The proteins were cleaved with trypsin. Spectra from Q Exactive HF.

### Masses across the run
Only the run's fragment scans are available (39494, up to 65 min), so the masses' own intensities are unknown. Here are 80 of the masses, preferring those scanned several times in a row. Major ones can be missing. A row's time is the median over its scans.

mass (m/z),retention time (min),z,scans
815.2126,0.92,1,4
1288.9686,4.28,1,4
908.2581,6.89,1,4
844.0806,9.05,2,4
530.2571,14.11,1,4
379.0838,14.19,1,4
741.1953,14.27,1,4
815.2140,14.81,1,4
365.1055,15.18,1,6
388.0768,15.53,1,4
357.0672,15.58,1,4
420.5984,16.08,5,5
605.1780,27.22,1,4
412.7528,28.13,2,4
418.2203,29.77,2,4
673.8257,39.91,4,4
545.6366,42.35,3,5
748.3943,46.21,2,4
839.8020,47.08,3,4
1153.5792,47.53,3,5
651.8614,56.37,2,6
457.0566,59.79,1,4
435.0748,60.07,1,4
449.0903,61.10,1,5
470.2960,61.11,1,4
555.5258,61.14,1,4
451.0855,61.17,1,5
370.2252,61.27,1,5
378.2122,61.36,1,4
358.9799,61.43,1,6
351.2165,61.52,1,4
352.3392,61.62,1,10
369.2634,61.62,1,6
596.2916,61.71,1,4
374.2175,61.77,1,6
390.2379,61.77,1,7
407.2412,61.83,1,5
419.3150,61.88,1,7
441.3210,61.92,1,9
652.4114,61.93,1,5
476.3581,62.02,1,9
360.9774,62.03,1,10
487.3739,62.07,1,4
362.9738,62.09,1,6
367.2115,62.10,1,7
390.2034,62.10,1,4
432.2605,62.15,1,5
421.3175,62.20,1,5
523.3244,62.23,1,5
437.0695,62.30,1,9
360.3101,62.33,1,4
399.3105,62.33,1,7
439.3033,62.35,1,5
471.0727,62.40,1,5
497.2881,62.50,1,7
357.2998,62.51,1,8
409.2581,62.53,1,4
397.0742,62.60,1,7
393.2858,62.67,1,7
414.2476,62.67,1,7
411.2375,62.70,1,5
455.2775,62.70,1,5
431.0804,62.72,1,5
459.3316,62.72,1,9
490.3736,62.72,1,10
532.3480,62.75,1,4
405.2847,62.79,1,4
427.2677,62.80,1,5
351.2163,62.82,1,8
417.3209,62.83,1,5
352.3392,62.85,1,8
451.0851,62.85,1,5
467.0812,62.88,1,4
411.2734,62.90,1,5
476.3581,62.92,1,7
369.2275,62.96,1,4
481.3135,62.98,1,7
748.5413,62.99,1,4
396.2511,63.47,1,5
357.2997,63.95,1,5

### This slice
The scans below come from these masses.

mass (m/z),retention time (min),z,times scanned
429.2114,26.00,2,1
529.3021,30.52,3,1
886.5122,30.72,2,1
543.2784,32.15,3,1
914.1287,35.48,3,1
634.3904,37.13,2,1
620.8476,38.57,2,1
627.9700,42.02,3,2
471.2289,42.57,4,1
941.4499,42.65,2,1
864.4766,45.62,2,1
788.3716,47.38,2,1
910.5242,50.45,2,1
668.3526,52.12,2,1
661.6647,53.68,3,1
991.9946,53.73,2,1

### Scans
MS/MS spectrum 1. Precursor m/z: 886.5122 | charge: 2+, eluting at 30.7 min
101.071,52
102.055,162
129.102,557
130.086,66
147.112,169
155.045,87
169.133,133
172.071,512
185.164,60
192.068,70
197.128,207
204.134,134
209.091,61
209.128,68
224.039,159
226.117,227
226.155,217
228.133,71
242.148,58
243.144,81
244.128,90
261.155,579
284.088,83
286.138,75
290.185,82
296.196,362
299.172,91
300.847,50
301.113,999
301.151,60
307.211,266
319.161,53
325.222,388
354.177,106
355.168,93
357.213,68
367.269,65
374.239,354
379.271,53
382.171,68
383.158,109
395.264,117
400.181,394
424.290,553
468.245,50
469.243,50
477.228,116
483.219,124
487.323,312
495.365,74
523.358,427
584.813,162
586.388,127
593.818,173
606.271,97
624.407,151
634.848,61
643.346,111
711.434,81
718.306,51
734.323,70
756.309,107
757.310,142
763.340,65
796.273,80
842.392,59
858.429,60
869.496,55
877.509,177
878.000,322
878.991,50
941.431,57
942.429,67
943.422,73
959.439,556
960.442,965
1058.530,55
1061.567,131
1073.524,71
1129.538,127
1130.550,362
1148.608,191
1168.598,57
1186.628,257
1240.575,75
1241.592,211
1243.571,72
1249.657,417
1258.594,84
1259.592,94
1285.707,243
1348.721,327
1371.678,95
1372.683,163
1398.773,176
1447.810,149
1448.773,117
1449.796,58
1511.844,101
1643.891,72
Candidate: KPVVVTSGTTSEVLLNK
Conf.: very strong
Next best: -
Peak labels:
261.155  y2
129.102  y1-H2O
424.290  b4
523.358  b5
1249.657  y12
325.222  b3
296.196  internal PVV
374.239  y3
1348.721  y13
878.000  parent-NH3^2
487.323  y4
307.211  b3-H2O
1186.628  b12
1285.707  b13
226.155  b2
197.128  internal PV
1148.608  y11
877.509  parent-H2O^2
1398.773  b14
593.818  b12^2
147.112  y1
102.055  imm. E
584.813  b12-H2O^2
624.407  b6
1447.810  y14
169.133  internal PV-CO
1061.567  y10
586.388  y5
395.264  internal PVVV
643.346  b13^2
1511.844  b15
244.128  y2-NH3
243.144  y2-H2O
711.434  b7
495.365  a5
1643.891  y16
228.133  internal LN
357.213  y3-NH3
209.128  b2-NH3
130.086  y1-NH3
634.848  b13-NH3^2
1168.598  b12-H2O
869.496  b9

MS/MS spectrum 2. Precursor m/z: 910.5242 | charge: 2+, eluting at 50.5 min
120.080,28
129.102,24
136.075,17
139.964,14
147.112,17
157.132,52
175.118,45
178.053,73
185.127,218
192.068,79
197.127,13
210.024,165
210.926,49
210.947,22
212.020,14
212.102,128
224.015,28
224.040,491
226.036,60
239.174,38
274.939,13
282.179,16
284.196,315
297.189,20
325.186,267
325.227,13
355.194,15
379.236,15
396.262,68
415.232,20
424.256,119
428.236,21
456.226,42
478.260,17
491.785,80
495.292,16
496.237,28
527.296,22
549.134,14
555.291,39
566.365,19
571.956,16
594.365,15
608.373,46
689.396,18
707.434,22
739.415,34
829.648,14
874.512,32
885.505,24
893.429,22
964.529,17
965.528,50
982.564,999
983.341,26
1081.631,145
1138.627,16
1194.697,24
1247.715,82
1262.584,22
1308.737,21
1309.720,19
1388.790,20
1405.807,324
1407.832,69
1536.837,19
Candidate: AIVMPNLVPPVTTVAAAR
Conf.: very strong
Next best: -
Peak labels:
982.564  y10
1405.807  y14
284.196  b3
325.186  internal PNL
185.127  b2
1081.631  y11
212.102  internal PN
424.256  internal PNLV
491.785  y10^2
157.132  a2
965.528  y10-NH3
175.118  y1
456.226  internal MPNL
739.415  b7
885.505  y9
1388.790  y14-NH3
415.232  b4
1536.837  y15
689.396  y7
197.127  internal VP

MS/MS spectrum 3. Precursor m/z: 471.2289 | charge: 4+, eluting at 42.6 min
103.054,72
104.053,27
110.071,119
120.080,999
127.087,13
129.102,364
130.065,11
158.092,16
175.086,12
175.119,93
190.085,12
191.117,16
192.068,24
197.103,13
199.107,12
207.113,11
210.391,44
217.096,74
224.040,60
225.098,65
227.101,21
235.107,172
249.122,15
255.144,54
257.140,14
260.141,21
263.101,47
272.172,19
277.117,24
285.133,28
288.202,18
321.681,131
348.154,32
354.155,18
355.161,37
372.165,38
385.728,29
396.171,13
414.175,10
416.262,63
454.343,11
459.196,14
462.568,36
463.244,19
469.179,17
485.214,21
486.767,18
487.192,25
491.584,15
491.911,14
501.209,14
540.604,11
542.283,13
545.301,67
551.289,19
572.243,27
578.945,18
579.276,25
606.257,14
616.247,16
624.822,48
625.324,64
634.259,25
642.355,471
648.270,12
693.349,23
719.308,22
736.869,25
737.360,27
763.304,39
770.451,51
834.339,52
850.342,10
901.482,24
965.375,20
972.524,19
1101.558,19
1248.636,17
Candidate: FDFSHFEAMKPEQIR
Conf.: very strong
Next best: -
Peak labels:
120.080  imm. F
642.355  y5
235.107  a2
321.681  y5^2
110.071  imm. H
175.119  y1
545.301  y4
225.098  internal SH
625.324  y5-NH3
416.262  y3
770.451  y6
624.822  y10^2
263.101  b2
372.165  internal FSH
355.161  internal PEQ
462.568  y11^3
348.154  internal FEA
385.728  y6^2
285.133  internal HF
104.053  imm. M
487.192  internal DFSH
736.869  y12^2
634.259  b5
579.276  y14^3 isotope
277.117  internal FE
901.482  y7
693.349  y11^2
260.141  internal MK
485.214  internal HFEA
227.101  internal PE
972.524  y8
1101.558  y9
551.289  y9^2
354.155  internal FSH-H2O
578.945  y14^3
288.202  y2
486.767  y8^2
1248.636  y10
158.092  y1-NH3
616.247  b5-H2O
249.122  internal FE-CO
491.584  y12^3
501.209  internal SHFE
257.140  internal HF-CO
542.283  y9-H2O^2
197.103  internal SH-CO
199.107  internal PE-CO
540.604  y13^3
414.175  internal HFE

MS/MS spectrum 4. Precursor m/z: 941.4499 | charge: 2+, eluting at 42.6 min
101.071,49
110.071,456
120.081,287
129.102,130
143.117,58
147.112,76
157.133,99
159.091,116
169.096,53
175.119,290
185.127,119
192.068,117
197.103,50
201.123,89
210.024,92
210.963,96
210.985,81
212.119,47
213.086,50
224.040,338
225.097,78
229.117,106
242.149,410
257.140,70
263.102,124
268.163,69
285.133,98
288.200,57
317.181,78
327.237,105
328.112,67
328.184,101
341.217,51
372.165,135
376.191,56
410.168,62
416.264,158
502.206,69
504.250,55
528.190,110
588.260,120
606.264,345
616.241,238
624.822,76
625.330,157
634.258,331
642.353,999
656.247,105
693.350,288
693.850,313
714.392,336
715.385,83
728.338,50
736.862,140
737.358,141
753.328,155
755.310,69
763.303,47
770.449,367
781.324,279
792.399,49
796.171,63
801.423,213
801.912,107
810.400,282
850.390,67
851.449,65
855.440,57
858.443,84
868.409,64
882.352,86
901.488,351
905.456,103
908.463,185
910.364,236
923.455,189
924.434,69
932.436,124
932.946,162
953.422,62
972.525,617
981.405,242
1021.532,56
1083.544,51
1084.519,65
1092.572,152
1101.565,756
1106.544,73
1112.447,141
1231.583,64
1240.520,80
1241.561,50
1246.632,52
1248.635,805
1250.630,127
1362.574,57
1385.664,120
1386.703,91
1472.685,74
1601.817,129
Same neutral mass as scan 3, at another charge and at about the same time. Shared peaks include that scan's y6, y7, y8, y9, y10, y10^2, y11^2 and y12^2.
Candidate: FDFSHFEAMKPEQIR
Conf.: very strong
Next best: -
Peak labels:
642.353  y5
1248.635  y10
1101.565  y9
972.525  y8
110.071  imm. H
242.149  internal QI
770.449  y6
901.488  y7
606.264  a5
634.258  b5
693.850  y11^2 isotope
175.119  y1
693.350  y11^2
120.081  imm. F
810.400  y13^2
781.324  b6
981.405  b8
910.364  b7
932.946  parent-H2O^2 isotope
416.264  y3
625.330  y5-NH3
753.328  a6
737.358  y12^2 isotope
1112.447  b9
736.862  y12^2
372.165  internal FSH
932.436  parent-H2O^2
263.102  b2
285.133  internal HF
225.097  internal SH
624.822  y10^2
257.140  internal HF-CO
410.168  b3
288.200  y2
197.103  internal SH-CO
101.071  imm. Q

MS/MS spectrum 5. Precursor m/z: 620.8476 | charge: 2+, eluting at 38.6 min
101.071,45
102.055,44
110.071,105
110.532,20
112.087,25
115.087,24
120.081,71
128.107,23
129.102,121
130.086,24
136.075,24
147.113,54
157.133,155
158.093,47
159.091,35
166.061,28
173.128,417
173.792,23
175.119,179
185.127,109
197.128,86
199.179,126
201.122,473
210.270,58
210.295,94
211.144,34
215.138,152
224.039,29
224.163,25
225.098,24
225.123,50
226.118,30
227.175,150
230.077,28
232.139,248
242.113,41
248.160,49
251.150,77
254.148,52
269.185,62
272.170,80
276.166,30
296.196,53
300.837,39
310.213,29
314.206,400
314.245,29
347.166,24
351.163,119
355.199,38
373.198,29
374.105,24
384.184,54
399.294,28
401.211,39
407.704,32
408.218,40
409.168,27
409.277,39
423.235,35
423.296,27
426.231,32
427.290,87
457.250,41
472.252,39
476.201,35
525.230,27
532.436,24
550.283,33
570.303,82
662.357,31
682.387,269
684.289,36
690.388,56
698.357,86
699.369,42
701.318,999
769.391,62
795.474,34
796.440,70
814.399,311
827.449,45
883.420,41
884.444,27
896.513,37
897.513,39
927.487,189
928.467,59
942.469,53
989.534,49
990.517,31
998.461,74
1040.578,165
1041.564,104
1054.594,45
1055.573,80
Candidate: TVLLLPQEDGR
Conf.: very strong
Next best: -
Peak labels:
701.318  y6
201.122  b2
173.128  a2
314.206  b3
814.399  y7
232.139  y2
927.487  y8
175.119  y1
1040.578  y9
227.175  internal LL
199.179  internal LL-CO
351.163  y6^2
427.290  b4
296.196  b3-H2O
158.093  y1-NH3
101.071  imm. Q
102.055  imm. E
409.277  b4-H2O
684.289  y6-NH3
211.144  internal LP
407.704  y7^2
226.118  internal PQ
399.294  a4
112.087  imm. R-NH3
347.166  y3

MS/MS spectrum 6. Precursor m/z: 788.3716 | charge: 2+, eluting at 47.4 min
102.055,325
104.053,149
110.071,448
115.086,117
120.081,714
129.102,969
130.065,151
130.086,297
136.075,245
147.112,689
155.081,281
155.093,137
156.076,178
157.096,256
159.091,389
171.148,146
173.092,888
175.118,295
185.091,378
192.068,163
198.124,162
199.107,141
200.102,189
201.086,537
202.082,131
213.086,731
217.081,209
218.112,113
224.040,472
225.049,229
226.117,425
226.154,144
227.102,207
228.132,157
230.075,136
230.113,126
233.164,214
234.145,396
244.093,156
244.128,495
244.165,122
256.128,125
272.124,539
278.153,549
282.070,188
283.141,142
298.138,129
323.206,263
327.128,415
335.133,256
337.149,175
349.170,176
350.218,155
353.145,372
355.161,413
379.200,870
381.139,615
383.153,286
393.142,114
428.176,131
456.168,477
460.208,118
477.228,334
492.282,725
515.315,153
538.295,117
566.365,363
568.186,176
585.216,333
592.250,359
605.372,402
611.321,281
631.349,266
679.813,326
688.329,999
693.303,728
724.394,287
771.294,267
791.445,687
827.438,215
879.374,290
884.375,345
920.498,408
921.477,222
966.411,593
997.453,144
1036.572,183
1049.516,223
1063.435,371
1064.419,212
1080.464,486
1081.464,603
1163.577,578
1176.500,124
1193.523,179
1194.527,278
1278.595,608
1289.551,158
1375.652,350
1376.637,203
Candidate: AEPDNEEWLLTMK
Conf.: very strong
Next best: -
Peak labels:
688.329  y11^2
129.102  y1-H2O
173.092  a2
379.200  y3
492.282  y4
147.112  y1
791.445  y6
1278.595  y10
1163.577  y9
278.153  y2
201.086  b2
456.168  internal EPDN
327.128  internal PDN
920.498  y7
605.372  y5
159.091  imm. W
1375.652  y11
585.216  internal PDNEE
679.813  y11-NH3^2
102.055  imm. E
130.086  y1-NH3
771.294  internal PDNEEW
104.053  imm. M
298.138  b3

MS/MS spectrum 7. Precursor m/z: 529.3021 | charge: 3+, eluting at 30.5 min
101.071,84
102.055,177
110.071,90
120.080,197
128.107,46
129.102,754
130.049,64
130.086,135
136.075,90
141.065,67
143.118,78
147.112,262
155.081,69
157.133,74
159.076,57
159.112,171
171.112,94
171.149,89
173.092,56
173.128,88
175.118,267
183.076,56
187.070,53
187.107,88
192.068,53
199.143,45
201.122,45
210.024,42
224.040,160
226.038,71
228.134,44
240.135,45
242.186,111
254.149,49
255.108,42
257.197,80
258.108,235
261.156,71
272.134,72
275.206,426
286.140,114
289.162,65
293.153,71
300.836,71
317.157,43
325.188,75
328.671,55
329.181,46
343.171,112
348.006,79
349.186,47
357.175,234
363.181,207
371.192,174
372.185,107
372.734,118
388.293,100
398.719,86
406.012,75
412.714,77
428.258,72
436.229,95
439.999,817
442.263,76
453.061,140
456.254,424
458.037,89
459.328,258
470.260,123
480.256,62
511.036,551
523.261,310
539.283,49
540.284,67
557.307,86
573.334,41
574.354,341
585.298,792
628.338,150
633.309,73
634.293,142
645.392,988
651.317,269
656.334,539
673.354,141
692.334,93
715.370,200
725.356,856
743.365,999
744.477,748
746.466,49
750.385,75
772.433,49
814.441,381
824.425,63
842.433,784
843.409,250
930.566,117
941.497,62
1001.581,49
Candidate: RGEIEASVVADAIKK
Conf.: very strong
Next best: -
Peak labels:
743.365  b7
645.392  y6
725.356  b7-H2O
585.298  b5
842.433  b8
129.102  y1-H2O
656.334  b6
275.206  y2
456.254  b4
814.441  a8
574.354  y5
147.112  y1
459.328  y4
258.108  internal ADA
357.175  internal VADA
363.181  b7-H2O^2
715.370  a7
102.055  imm. E
371.192  internal ADAI
159.112  internal SV-CO
628.338  a6
130.086  y1-NH3
372.734  y7^2
930.566  y9
286.140  internal VAD
343.171  b3
242.186  internal IK
372.185  b7^2
388.293  y3
171.112  internal VA
171.149  internal VV-CO
187.107  internal SV
557.307  y11-NH3^2
257.197  y2-H2O
143.118  internal VA-CO
412.714  b8-H2O^2
428.258  a4
293.153  b5^2
141.065  internal AS-H2O
824.425  b8-H2O
941.497  b9
159.076  internal AS
328.671  b6^2
187.070  internal GE
199.143  internal VV

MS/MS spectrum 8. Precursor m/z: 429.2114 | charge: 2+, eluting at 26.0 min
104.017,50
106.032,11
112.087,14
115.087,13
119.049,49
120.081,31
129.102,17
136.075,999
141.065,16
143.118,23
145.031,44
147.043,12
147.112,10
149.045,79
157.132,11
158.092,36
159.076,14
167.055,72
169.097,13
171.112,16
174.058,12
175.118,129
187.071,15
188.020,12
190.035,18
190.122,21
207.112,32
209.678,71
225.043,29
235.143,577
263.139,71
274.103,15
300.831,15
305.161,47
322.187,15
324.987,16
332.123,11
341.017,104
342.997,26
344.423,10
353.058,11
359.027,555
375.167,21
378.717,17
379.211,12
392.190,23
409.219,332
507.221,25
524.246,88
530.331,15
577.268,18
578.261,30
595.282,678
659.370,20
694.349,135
Candidate: YVADSFR
Conf.: very strong
Next best: -
Peak labels:
136.075  imm. Y
595.282  y5
235.143  a2
409.219  y3
694.349  y6
175.118  y1
524.246  y4
263.139  b2
305.161  y2-NH3
158.092  y1-NH3
120.081  imm. F
578.261  y5-NH3
507.221  y4-NH3
392.190  y3-NH3
143.118  internal VA-CO
577.268  y5-H2O
171.112  internal VA
274.103  internal ADS
322.187  y2
187.071  internal AD
112.087  imm. R-NH3
159.076  internal AD-CO

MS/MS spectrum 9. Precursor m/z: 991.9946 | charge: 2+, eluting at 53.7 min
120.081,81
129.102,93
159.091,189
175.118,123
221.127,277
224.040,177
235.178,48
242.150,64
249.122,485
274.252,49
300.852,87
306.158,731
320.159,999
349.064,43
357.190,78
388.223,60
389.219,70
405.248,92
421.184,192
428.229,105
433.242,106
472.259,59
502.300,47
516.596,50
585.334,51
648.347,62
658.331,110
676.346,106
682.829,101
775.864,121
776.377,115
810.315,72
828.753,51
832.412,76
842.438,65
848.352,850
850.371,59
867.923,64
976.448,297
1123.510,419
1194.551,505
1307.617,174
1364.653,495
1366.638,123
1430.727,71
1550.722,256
Candidate: TFALWGLAFKPNTDDMR
Conf.: very strong
Next best: -
Peak labels:
320.159  b3
848.352  y7
306.158  y2
1194.551  y10
1364.653  y12
249.122  b2
1123.510  y9
976.448  y8
221.127  a2
1550.722  y13
421.184  y3
159.091  imm. W
175.118  y1
775.864  y13^2
658.331  b6-H2O
676.346  b6
433.242  b4
428.229  internal ALWG
682.829  y12^2
405.248  a4
120.081  imm. F
357.190  internal LWG
832.412  y14^2
1430.727  b13-NH3
389.219  internal GLAF
242.150  internal GLA
867.923  y15^2
648.347  a6

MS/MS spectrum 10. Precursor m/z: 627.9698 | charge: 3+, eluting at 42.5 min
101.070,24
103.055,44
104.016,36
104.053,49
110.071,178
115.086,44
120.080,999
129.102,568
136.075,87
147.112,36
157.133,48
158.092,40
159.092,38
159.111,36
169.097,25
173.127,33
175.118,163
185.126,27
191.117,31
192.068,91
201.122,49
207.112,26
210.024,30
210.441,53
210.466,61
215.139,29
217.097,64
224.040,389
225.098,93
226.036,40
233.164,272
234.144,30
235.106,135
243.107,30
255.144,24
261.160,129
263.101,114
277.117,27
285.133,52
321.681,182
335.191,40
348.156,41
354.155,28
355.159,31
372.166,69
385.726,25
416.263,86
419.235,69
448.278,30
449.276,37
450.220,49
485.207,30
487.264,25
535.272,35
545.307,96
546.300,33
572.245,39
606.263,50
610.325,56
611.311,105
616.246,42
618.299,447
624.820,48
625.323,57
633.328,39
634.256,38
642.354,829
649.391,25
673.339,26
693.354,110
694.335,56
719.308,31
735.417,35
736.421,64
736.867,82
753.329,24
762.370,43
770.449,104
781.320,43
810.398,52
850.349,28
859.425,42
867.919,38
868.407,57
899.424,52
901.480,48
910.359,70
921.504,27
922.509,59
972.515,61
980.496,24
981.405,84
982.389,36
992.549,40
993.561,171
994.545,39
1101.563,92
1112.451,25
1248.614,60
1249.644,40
The same neutral mass as scan 3, in a different charge state and at about the same time. Shared peaks include scan 3's y6, y6^2, y7, y8, y9, y10^2, y11^2 and y12^2.
Candidate: FDFSHFEAMKPEQIR
Conf.: very strong
Next best: -
Peak labels:
120.080  imm. F
642.354  y5
321.681  y5^2
110.071  imm. H
175.118  y1
235.106  a2
263.101  b2
693.354  y11^2
770.449  y6
545.307  y4
225.098  internal SH
1101.563  y9
416.263  y3
981.405  b8
736.867  y12^2
910.359  b7
372.166  internal FSH
972.515  y8
625.323  y5-NH3
810.398  y13^2
285.133  internal HF
606.263  a5
104.053  imm. M
624.820  y10^2
901.480  y7
781.320  b6
616.246  b5-H2O
348.156  internal FEA
158.092  y1-NH3
634.256  b5
867.919  y14^2
355.159  internal PEQ
354.155  internal FSH-H2O
277.117  internal FE
1112.451  b9
385.726  y6^2
753.329  a6
101.070  imm. Q

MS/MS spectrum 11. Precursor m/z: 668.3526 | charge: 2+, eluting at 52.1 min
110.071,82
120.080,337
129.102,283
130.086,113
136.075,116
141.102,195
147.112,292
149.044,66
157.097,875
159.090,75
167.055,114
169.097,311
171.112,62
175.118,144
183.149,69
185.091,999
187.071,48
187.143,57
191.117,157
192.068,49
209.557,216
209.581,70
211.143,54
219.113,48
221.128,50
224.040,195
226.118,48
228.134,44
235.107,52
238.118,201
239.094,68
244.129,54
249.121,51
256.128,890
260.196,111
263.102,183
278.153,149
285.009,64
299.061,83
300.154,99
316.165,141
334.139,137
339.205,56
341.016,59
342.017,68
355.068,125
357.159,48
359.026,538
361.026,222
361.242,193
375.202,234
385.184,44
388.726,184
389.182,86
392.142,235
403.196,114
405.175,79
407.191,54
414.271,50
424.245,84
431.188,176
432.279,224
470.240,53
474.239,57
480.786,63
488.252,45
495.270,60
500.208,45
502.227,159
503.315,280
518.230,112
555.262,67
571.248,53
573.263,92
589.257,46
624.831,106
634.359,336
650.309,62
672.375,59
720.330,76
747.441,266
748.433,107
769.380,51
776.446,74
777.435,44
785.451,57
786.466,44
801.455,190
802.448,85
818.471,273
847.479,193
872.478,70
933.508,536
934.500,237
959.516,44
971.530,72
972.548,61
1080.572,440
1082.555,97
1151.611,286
Candidate: SPAFDAIMAATLK
Conf.: very strong
Next best: -
Peak labels:
185.091  b2
256.128  b3
157.097  a2
933.508  y9
1080.572  y10
120.080  imm. F
634.359  y6
169.097  internal PA
147.112  y1
1151.611  y11
129.102  y1-H2O
503.315  y5
818.471  y8
747.441  y7
375.202  a4
432.279  y4
238.118  b3-H2O
141.102  internal PA-CO
361.242  y3
801.455  y8-NH3
263.102  internal FD
431.188  internal PAFD
502.227  internal PAFDA
191.117  internal AF-CO
316.165  internal PAF
334.139  internal AFD
403.196  b4
130.086  y1-NH3
518.230  b5
260.196  y2
624.831  y12^2
300.154  internal DAI
405.175  internal AFDA
244.129  internal AAT
571.248  b6-H2O
235.107  internal FD-CO
414.271  y4-H2O
187.071  internal DA
219.113  internal AF
226.118  internal AAT-H2O
589.257  b6
500.208  b5-H2O
385.184  b4-H2O
228.134  a3
Apparently also in the isolation window: HMILPIAALAVAPTTEVVR, 3+, precursor 668.06. Ions: y1 175.118, b4 495.270, b7 776.446, b8 847.479, y8 872.478

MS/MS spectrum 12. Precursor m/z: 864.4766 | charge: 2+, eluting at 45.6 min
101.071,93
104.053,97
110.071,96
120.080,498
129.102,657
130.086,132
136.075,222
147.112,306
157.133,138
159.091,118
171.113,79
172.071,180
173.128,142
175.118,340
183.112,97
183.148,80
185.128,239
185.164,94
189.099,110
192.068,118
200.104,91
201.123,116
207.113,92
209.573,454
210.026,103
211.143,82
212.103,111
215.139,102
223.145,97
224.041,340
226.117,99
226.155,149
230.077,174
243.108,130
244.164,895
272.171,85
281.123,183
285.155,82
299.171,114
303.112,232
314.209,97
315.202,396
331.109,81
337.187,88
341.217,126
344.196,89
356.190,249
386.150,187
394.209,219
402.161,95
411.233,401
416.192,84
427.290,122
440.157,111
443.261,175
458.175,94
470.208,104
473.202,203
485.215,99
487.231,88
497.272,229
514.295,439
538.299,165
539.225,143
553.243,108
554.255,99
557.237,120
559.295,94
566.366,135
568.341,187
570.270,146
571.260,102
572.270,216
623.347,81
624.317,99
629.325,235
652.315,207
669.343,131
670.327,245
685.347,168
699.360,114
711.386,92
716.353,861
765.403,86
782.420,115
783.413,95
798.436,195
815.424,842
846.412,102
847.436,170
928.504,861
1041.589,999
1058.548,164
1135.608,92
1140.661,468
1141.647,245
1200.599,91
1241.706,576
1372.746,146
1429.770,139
Candidate: LANGMTVLLVSDAQAPK
Conf.: strong
Next best: -
Peak labels:
1041.589  y10
244.164  y2
716.353  y7
928.504  y9
815.424  y8
129.102  y1-H2O
1241.706  y12
1140.661  y11
514.295  y5
315.202  y3
147.112  y1
356.190  b4
670.327  b7-NH3
185.128  b2
629.325  y6
303.112  internal NGM
497.272  y5-NH3
172.071  internal NG
443.261  y4
226.155  y2-H2O
1372.746  y13
570.270  b6-H2O
173.128  internal TV-CO
1429.770  y14
157.133  a2
130.086  y1-NH3
669.343  b7-H2O
243.108  internal ANG
427.290  internal TVLL
201.123  internal TV
782.420  b8-H2O
299.171  b3
470.208  b5-NH3
571.260  b6-NH3
183.112  internal TV-H2O
314.209  internal TVL
104.053  imm. M
783.413  b8-NH3
402.161  internal SDAQ
101.071  imm. Q
200.104  internal AQ
487.231  b5

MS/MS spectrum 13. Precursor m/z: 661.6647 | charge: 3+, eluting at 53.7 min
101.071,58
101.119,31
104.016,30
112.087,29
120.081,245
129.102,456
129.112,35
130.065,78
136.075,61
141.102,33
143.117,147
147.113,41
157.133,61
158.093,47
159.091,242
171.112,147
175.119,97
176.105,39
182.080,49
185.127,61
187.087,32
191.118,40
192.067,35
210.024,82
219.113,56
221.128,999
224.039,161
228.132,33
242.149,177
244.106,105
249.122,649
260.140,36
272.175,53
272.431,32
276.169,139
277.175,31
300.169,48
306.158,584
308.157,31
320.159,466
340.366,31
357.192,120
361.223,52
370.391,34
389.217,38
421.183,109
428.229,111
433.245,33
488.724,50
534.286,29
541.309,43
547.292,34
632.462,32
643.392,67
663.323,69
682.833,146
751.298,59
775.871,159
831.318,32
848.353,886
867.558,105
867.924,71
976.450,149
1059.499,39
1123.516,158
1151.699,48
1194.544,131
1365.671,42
Same neutral mass as scan 9, in a different charge state and at about the same time. Recurring here: scan 9's y3, y7, y8, y9, y10, y12^2, y13^2 and y15^2.
Candidate: TFALWGLAFKPNTDDMR
Conf.: very strong
Next best: -
Peak labels:
221.128  a2
848.353  y7
249.122  b2
306.158  y2
320.159  b3
120.081  imm. F
159.091  imm. W
242.149  internal GLA
775.871  y13^2
1123.516  y9
976.450  y8
143.117  internal GL-CO
171.112  internal GL
682.833  y12^2
276.169  internal FK
1194.544  y10
357.192  internal LWG
428.229  internal ALWG
421.183  y3
244.106  internal WG
175.119  y1
867.924  y15^2
157.133  internal AL-CO
185.127  internal AL
751.298  y6
219.113  internal FA
272.175  internal LW-CO
488.724  y8^2
300.169  internal LW
158.093  y1-NH3
191.118  internal FA-CO
389.217  internal GLAF
129.112  imm. R
433.245  b4
831.318  y7-NH3
112.087  imm. R-NH3

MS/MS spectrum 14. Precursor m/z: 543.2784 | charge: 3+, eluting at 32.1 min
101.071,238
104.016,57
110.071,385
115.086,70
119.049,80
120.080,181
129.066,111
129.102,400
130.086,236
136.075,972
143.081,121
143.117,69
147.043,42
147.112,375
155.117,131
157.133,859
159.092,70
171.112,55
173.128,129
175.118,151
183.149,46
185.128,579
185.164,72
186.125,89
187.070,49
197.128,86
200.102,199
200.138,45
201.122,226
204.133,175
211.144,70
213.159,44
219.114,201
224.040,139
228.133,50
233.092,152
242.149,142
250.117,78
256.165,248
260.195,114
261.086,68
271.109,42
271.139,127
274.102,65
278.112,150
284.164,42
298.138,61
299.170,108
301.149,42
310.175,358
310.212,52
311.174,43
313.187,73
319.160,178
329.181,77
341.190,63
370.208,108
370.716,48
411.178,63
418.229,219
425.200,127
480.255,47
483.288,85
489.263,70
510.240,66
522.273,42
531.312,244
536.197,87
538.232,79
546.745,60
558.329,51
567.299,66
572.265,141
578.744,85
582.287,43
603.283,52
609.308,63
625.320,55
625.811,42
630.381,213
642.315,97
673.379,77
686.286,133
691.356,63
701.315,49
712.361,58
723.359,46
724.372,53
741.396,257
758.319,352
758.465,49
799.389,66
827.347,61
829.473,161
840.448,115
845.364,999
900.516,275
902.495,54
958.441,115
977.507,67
Candidate: YNVSWHVVSVDGHK at M+1
Conf.: moderate
Next best: -
Peak labels:
136.075  imm. Y
129.102  y1-H2O
110.071  imm. H
147.112  y1
130.086  y1-NH3
278.112  b2
840.448  y8
642.315  y6
250.117  a2
159.092  imm. W
489.263  y9^2
261.086  b2-NH3
977.507  y9
510.240  internal VSWH
341.190  y3
480.255  y9-H2O^2
723.359  y13-H2O^2
625.811  y11^2
301.149  internal NVS

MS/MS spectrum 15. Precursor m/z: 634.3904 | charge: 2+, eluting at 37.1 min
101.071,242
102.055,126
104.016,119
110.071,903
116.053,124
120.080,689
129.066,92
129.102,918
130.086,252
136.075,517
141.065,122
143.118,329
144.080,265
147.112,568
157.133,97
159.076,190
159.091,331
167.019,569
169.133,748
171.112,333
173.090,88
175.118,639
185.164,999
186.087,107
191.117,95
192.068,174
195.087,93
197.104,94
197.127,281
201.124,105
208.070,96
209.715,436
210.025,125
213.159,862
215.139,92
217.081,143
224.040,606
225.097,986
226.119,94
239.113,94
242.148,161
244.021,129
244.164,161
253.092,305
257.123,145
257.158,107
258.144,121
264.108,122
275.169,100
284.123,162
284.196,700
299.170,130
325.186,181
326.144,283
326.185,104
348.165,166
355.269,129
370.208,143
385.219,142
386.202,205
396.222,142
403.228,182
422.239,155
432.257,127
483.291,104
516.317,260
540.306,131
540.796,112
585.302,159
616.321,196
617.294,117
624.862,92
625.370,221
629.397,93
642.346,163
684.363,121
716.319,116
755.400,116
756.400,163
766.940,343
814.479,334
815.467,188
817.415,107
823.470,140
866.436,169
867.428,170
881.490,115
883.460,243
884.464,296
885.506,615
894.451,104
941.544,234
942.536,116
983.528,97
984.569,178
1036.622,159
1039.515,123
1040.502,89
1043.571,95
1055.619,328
Candidate: LVAVAGQILQQK
Conf.: very strong
Next best: -
Peak labels:
185.164  a2
129.102  y1-H2O
213.159  b2
284.196  b3
885.506  y8
147.112  y1
814.479  y7
1055.619  y10
516.317  y4
130.086  y1-NH3
101.071  imm. Q
386.202  y3-NH3
403.228  y3
984.569  y9
242.148  internal AVA
257.123  internal AGQ
370.208  internal LQQ
385.219  y3-H2O
299.170  internal GQI
258.144  y2-NH3
257.158  y2-H2O
483.291  internal QILQ
275.169  y2
629.397  y5

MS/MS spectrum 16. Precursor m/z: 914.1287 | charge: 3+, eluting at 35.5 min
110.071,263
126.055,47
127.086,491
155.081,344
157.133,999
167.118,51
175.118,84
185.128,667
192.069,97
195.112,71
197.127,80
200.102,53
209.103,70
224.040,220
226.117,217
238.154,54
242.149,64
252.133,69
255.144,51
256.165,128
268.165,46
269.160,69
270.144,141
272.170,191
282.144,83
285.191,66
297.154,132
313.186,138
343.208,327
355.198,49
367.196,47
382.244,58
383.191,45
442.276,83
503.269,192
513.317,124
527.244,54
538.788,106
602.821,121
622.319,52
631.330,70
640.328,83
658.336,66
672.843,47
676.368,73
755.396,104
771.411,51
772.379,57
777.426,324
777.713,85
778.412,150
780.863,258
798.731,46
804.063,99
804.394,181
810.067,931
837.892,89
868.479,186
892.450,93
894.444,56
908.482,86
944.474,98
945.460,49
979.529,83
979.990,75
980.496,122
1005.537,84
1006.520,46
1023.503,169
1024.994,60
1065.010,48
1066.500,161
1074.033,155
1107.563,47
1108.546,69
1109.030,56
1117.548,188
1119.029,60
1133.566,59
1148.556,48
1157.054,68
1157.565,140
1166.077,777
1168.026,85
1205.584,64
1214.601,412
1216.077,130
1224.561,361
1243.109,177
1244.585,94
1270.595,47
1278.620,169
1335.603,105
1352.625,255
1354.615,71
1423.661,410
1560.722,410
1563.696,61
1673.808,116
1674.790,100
Candidate: AIAGPPSTSATLIHAQGTC[+71.0371]DTYAVAPR
Conf.: strong
Next best: -
Peak labels:
157.133  a2
1166.077  y22^2
185.128  b2
127.086  internal GP-CO
1214.601  y23^2
1423.661  y13
1560.722  y14
1224.561  y11
155.081  internal GP
343.208  y3
777.426  y7
110.071  imm. H
780.863  y14^2
1352.625  y12
226.117  internal AGP
272.170  y2
1117.548  y21^2
1243.109  y24^2
1278.620  y25^2
1023.503  y19^2
1066.500  y9
1074.033  y20^2
778.412  b17-H2O^2
1157.565  y22-NH3^2
313.186  b4
256.165  b3
513.317  y5
980.496  y18^2 isotope
1673.808  y15
1335.603  y12-NH3
944.474  y17^2
892.450  y8
175.118  y1
282.144  internal PPS
442.276  y4
979.990  y18^2
676.368  y6
195.112  internal PP
209.103  internal HA
1108.546  y21-H2O^2
252.133  internal GPP
1157.054  y22-H2O^2
285.191  a4
1205.584  y23-H2O^2
242.149  internal IAG
1109.030  y21-NH3^2
238.154  b3-H2O
200.102  internal AQ
255.144  y2-NH3
167.118  b2-H2O
1065.010  y20-H2O^2
268.165  internal VAP
383.191  internal PPST

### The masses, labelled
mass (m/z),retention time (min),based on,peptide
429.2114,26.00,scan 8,YVADSFR
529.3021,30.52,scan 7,RGEIEASVVADAIKK
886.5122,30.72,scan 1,KPVVVTSGTTSEVLLNK
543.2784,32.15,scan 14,YNVSWHVVSVDGHK at M+1 (uncertain)
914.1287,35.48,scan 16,AIAGPPSTSATLIHAQGTC[+71.0371]DTYAVAPR
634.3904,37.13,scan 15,LVAVAGQILQQK
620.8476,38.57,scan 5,TVLLLPQEDGR
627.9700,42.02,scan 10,FDFSHFEAMKPEQIR
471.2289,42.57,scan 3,FDFSHFEAMKPEQIR
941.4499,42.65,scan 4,FDFSHFEAMKPEQIR
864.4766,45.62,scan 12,LANGMTVLLVSDAQAPK
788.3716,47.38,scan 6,AEPDNEEWLLTMK
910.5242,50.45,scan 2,AIVMPNLVPPVTTVAAAR
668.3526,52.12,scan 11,SPAFDAIMAATLK
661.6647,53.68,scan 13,TFALWGLAFKPNTDDMR
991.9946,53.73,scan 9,TFALWGLAFKPNTDDMR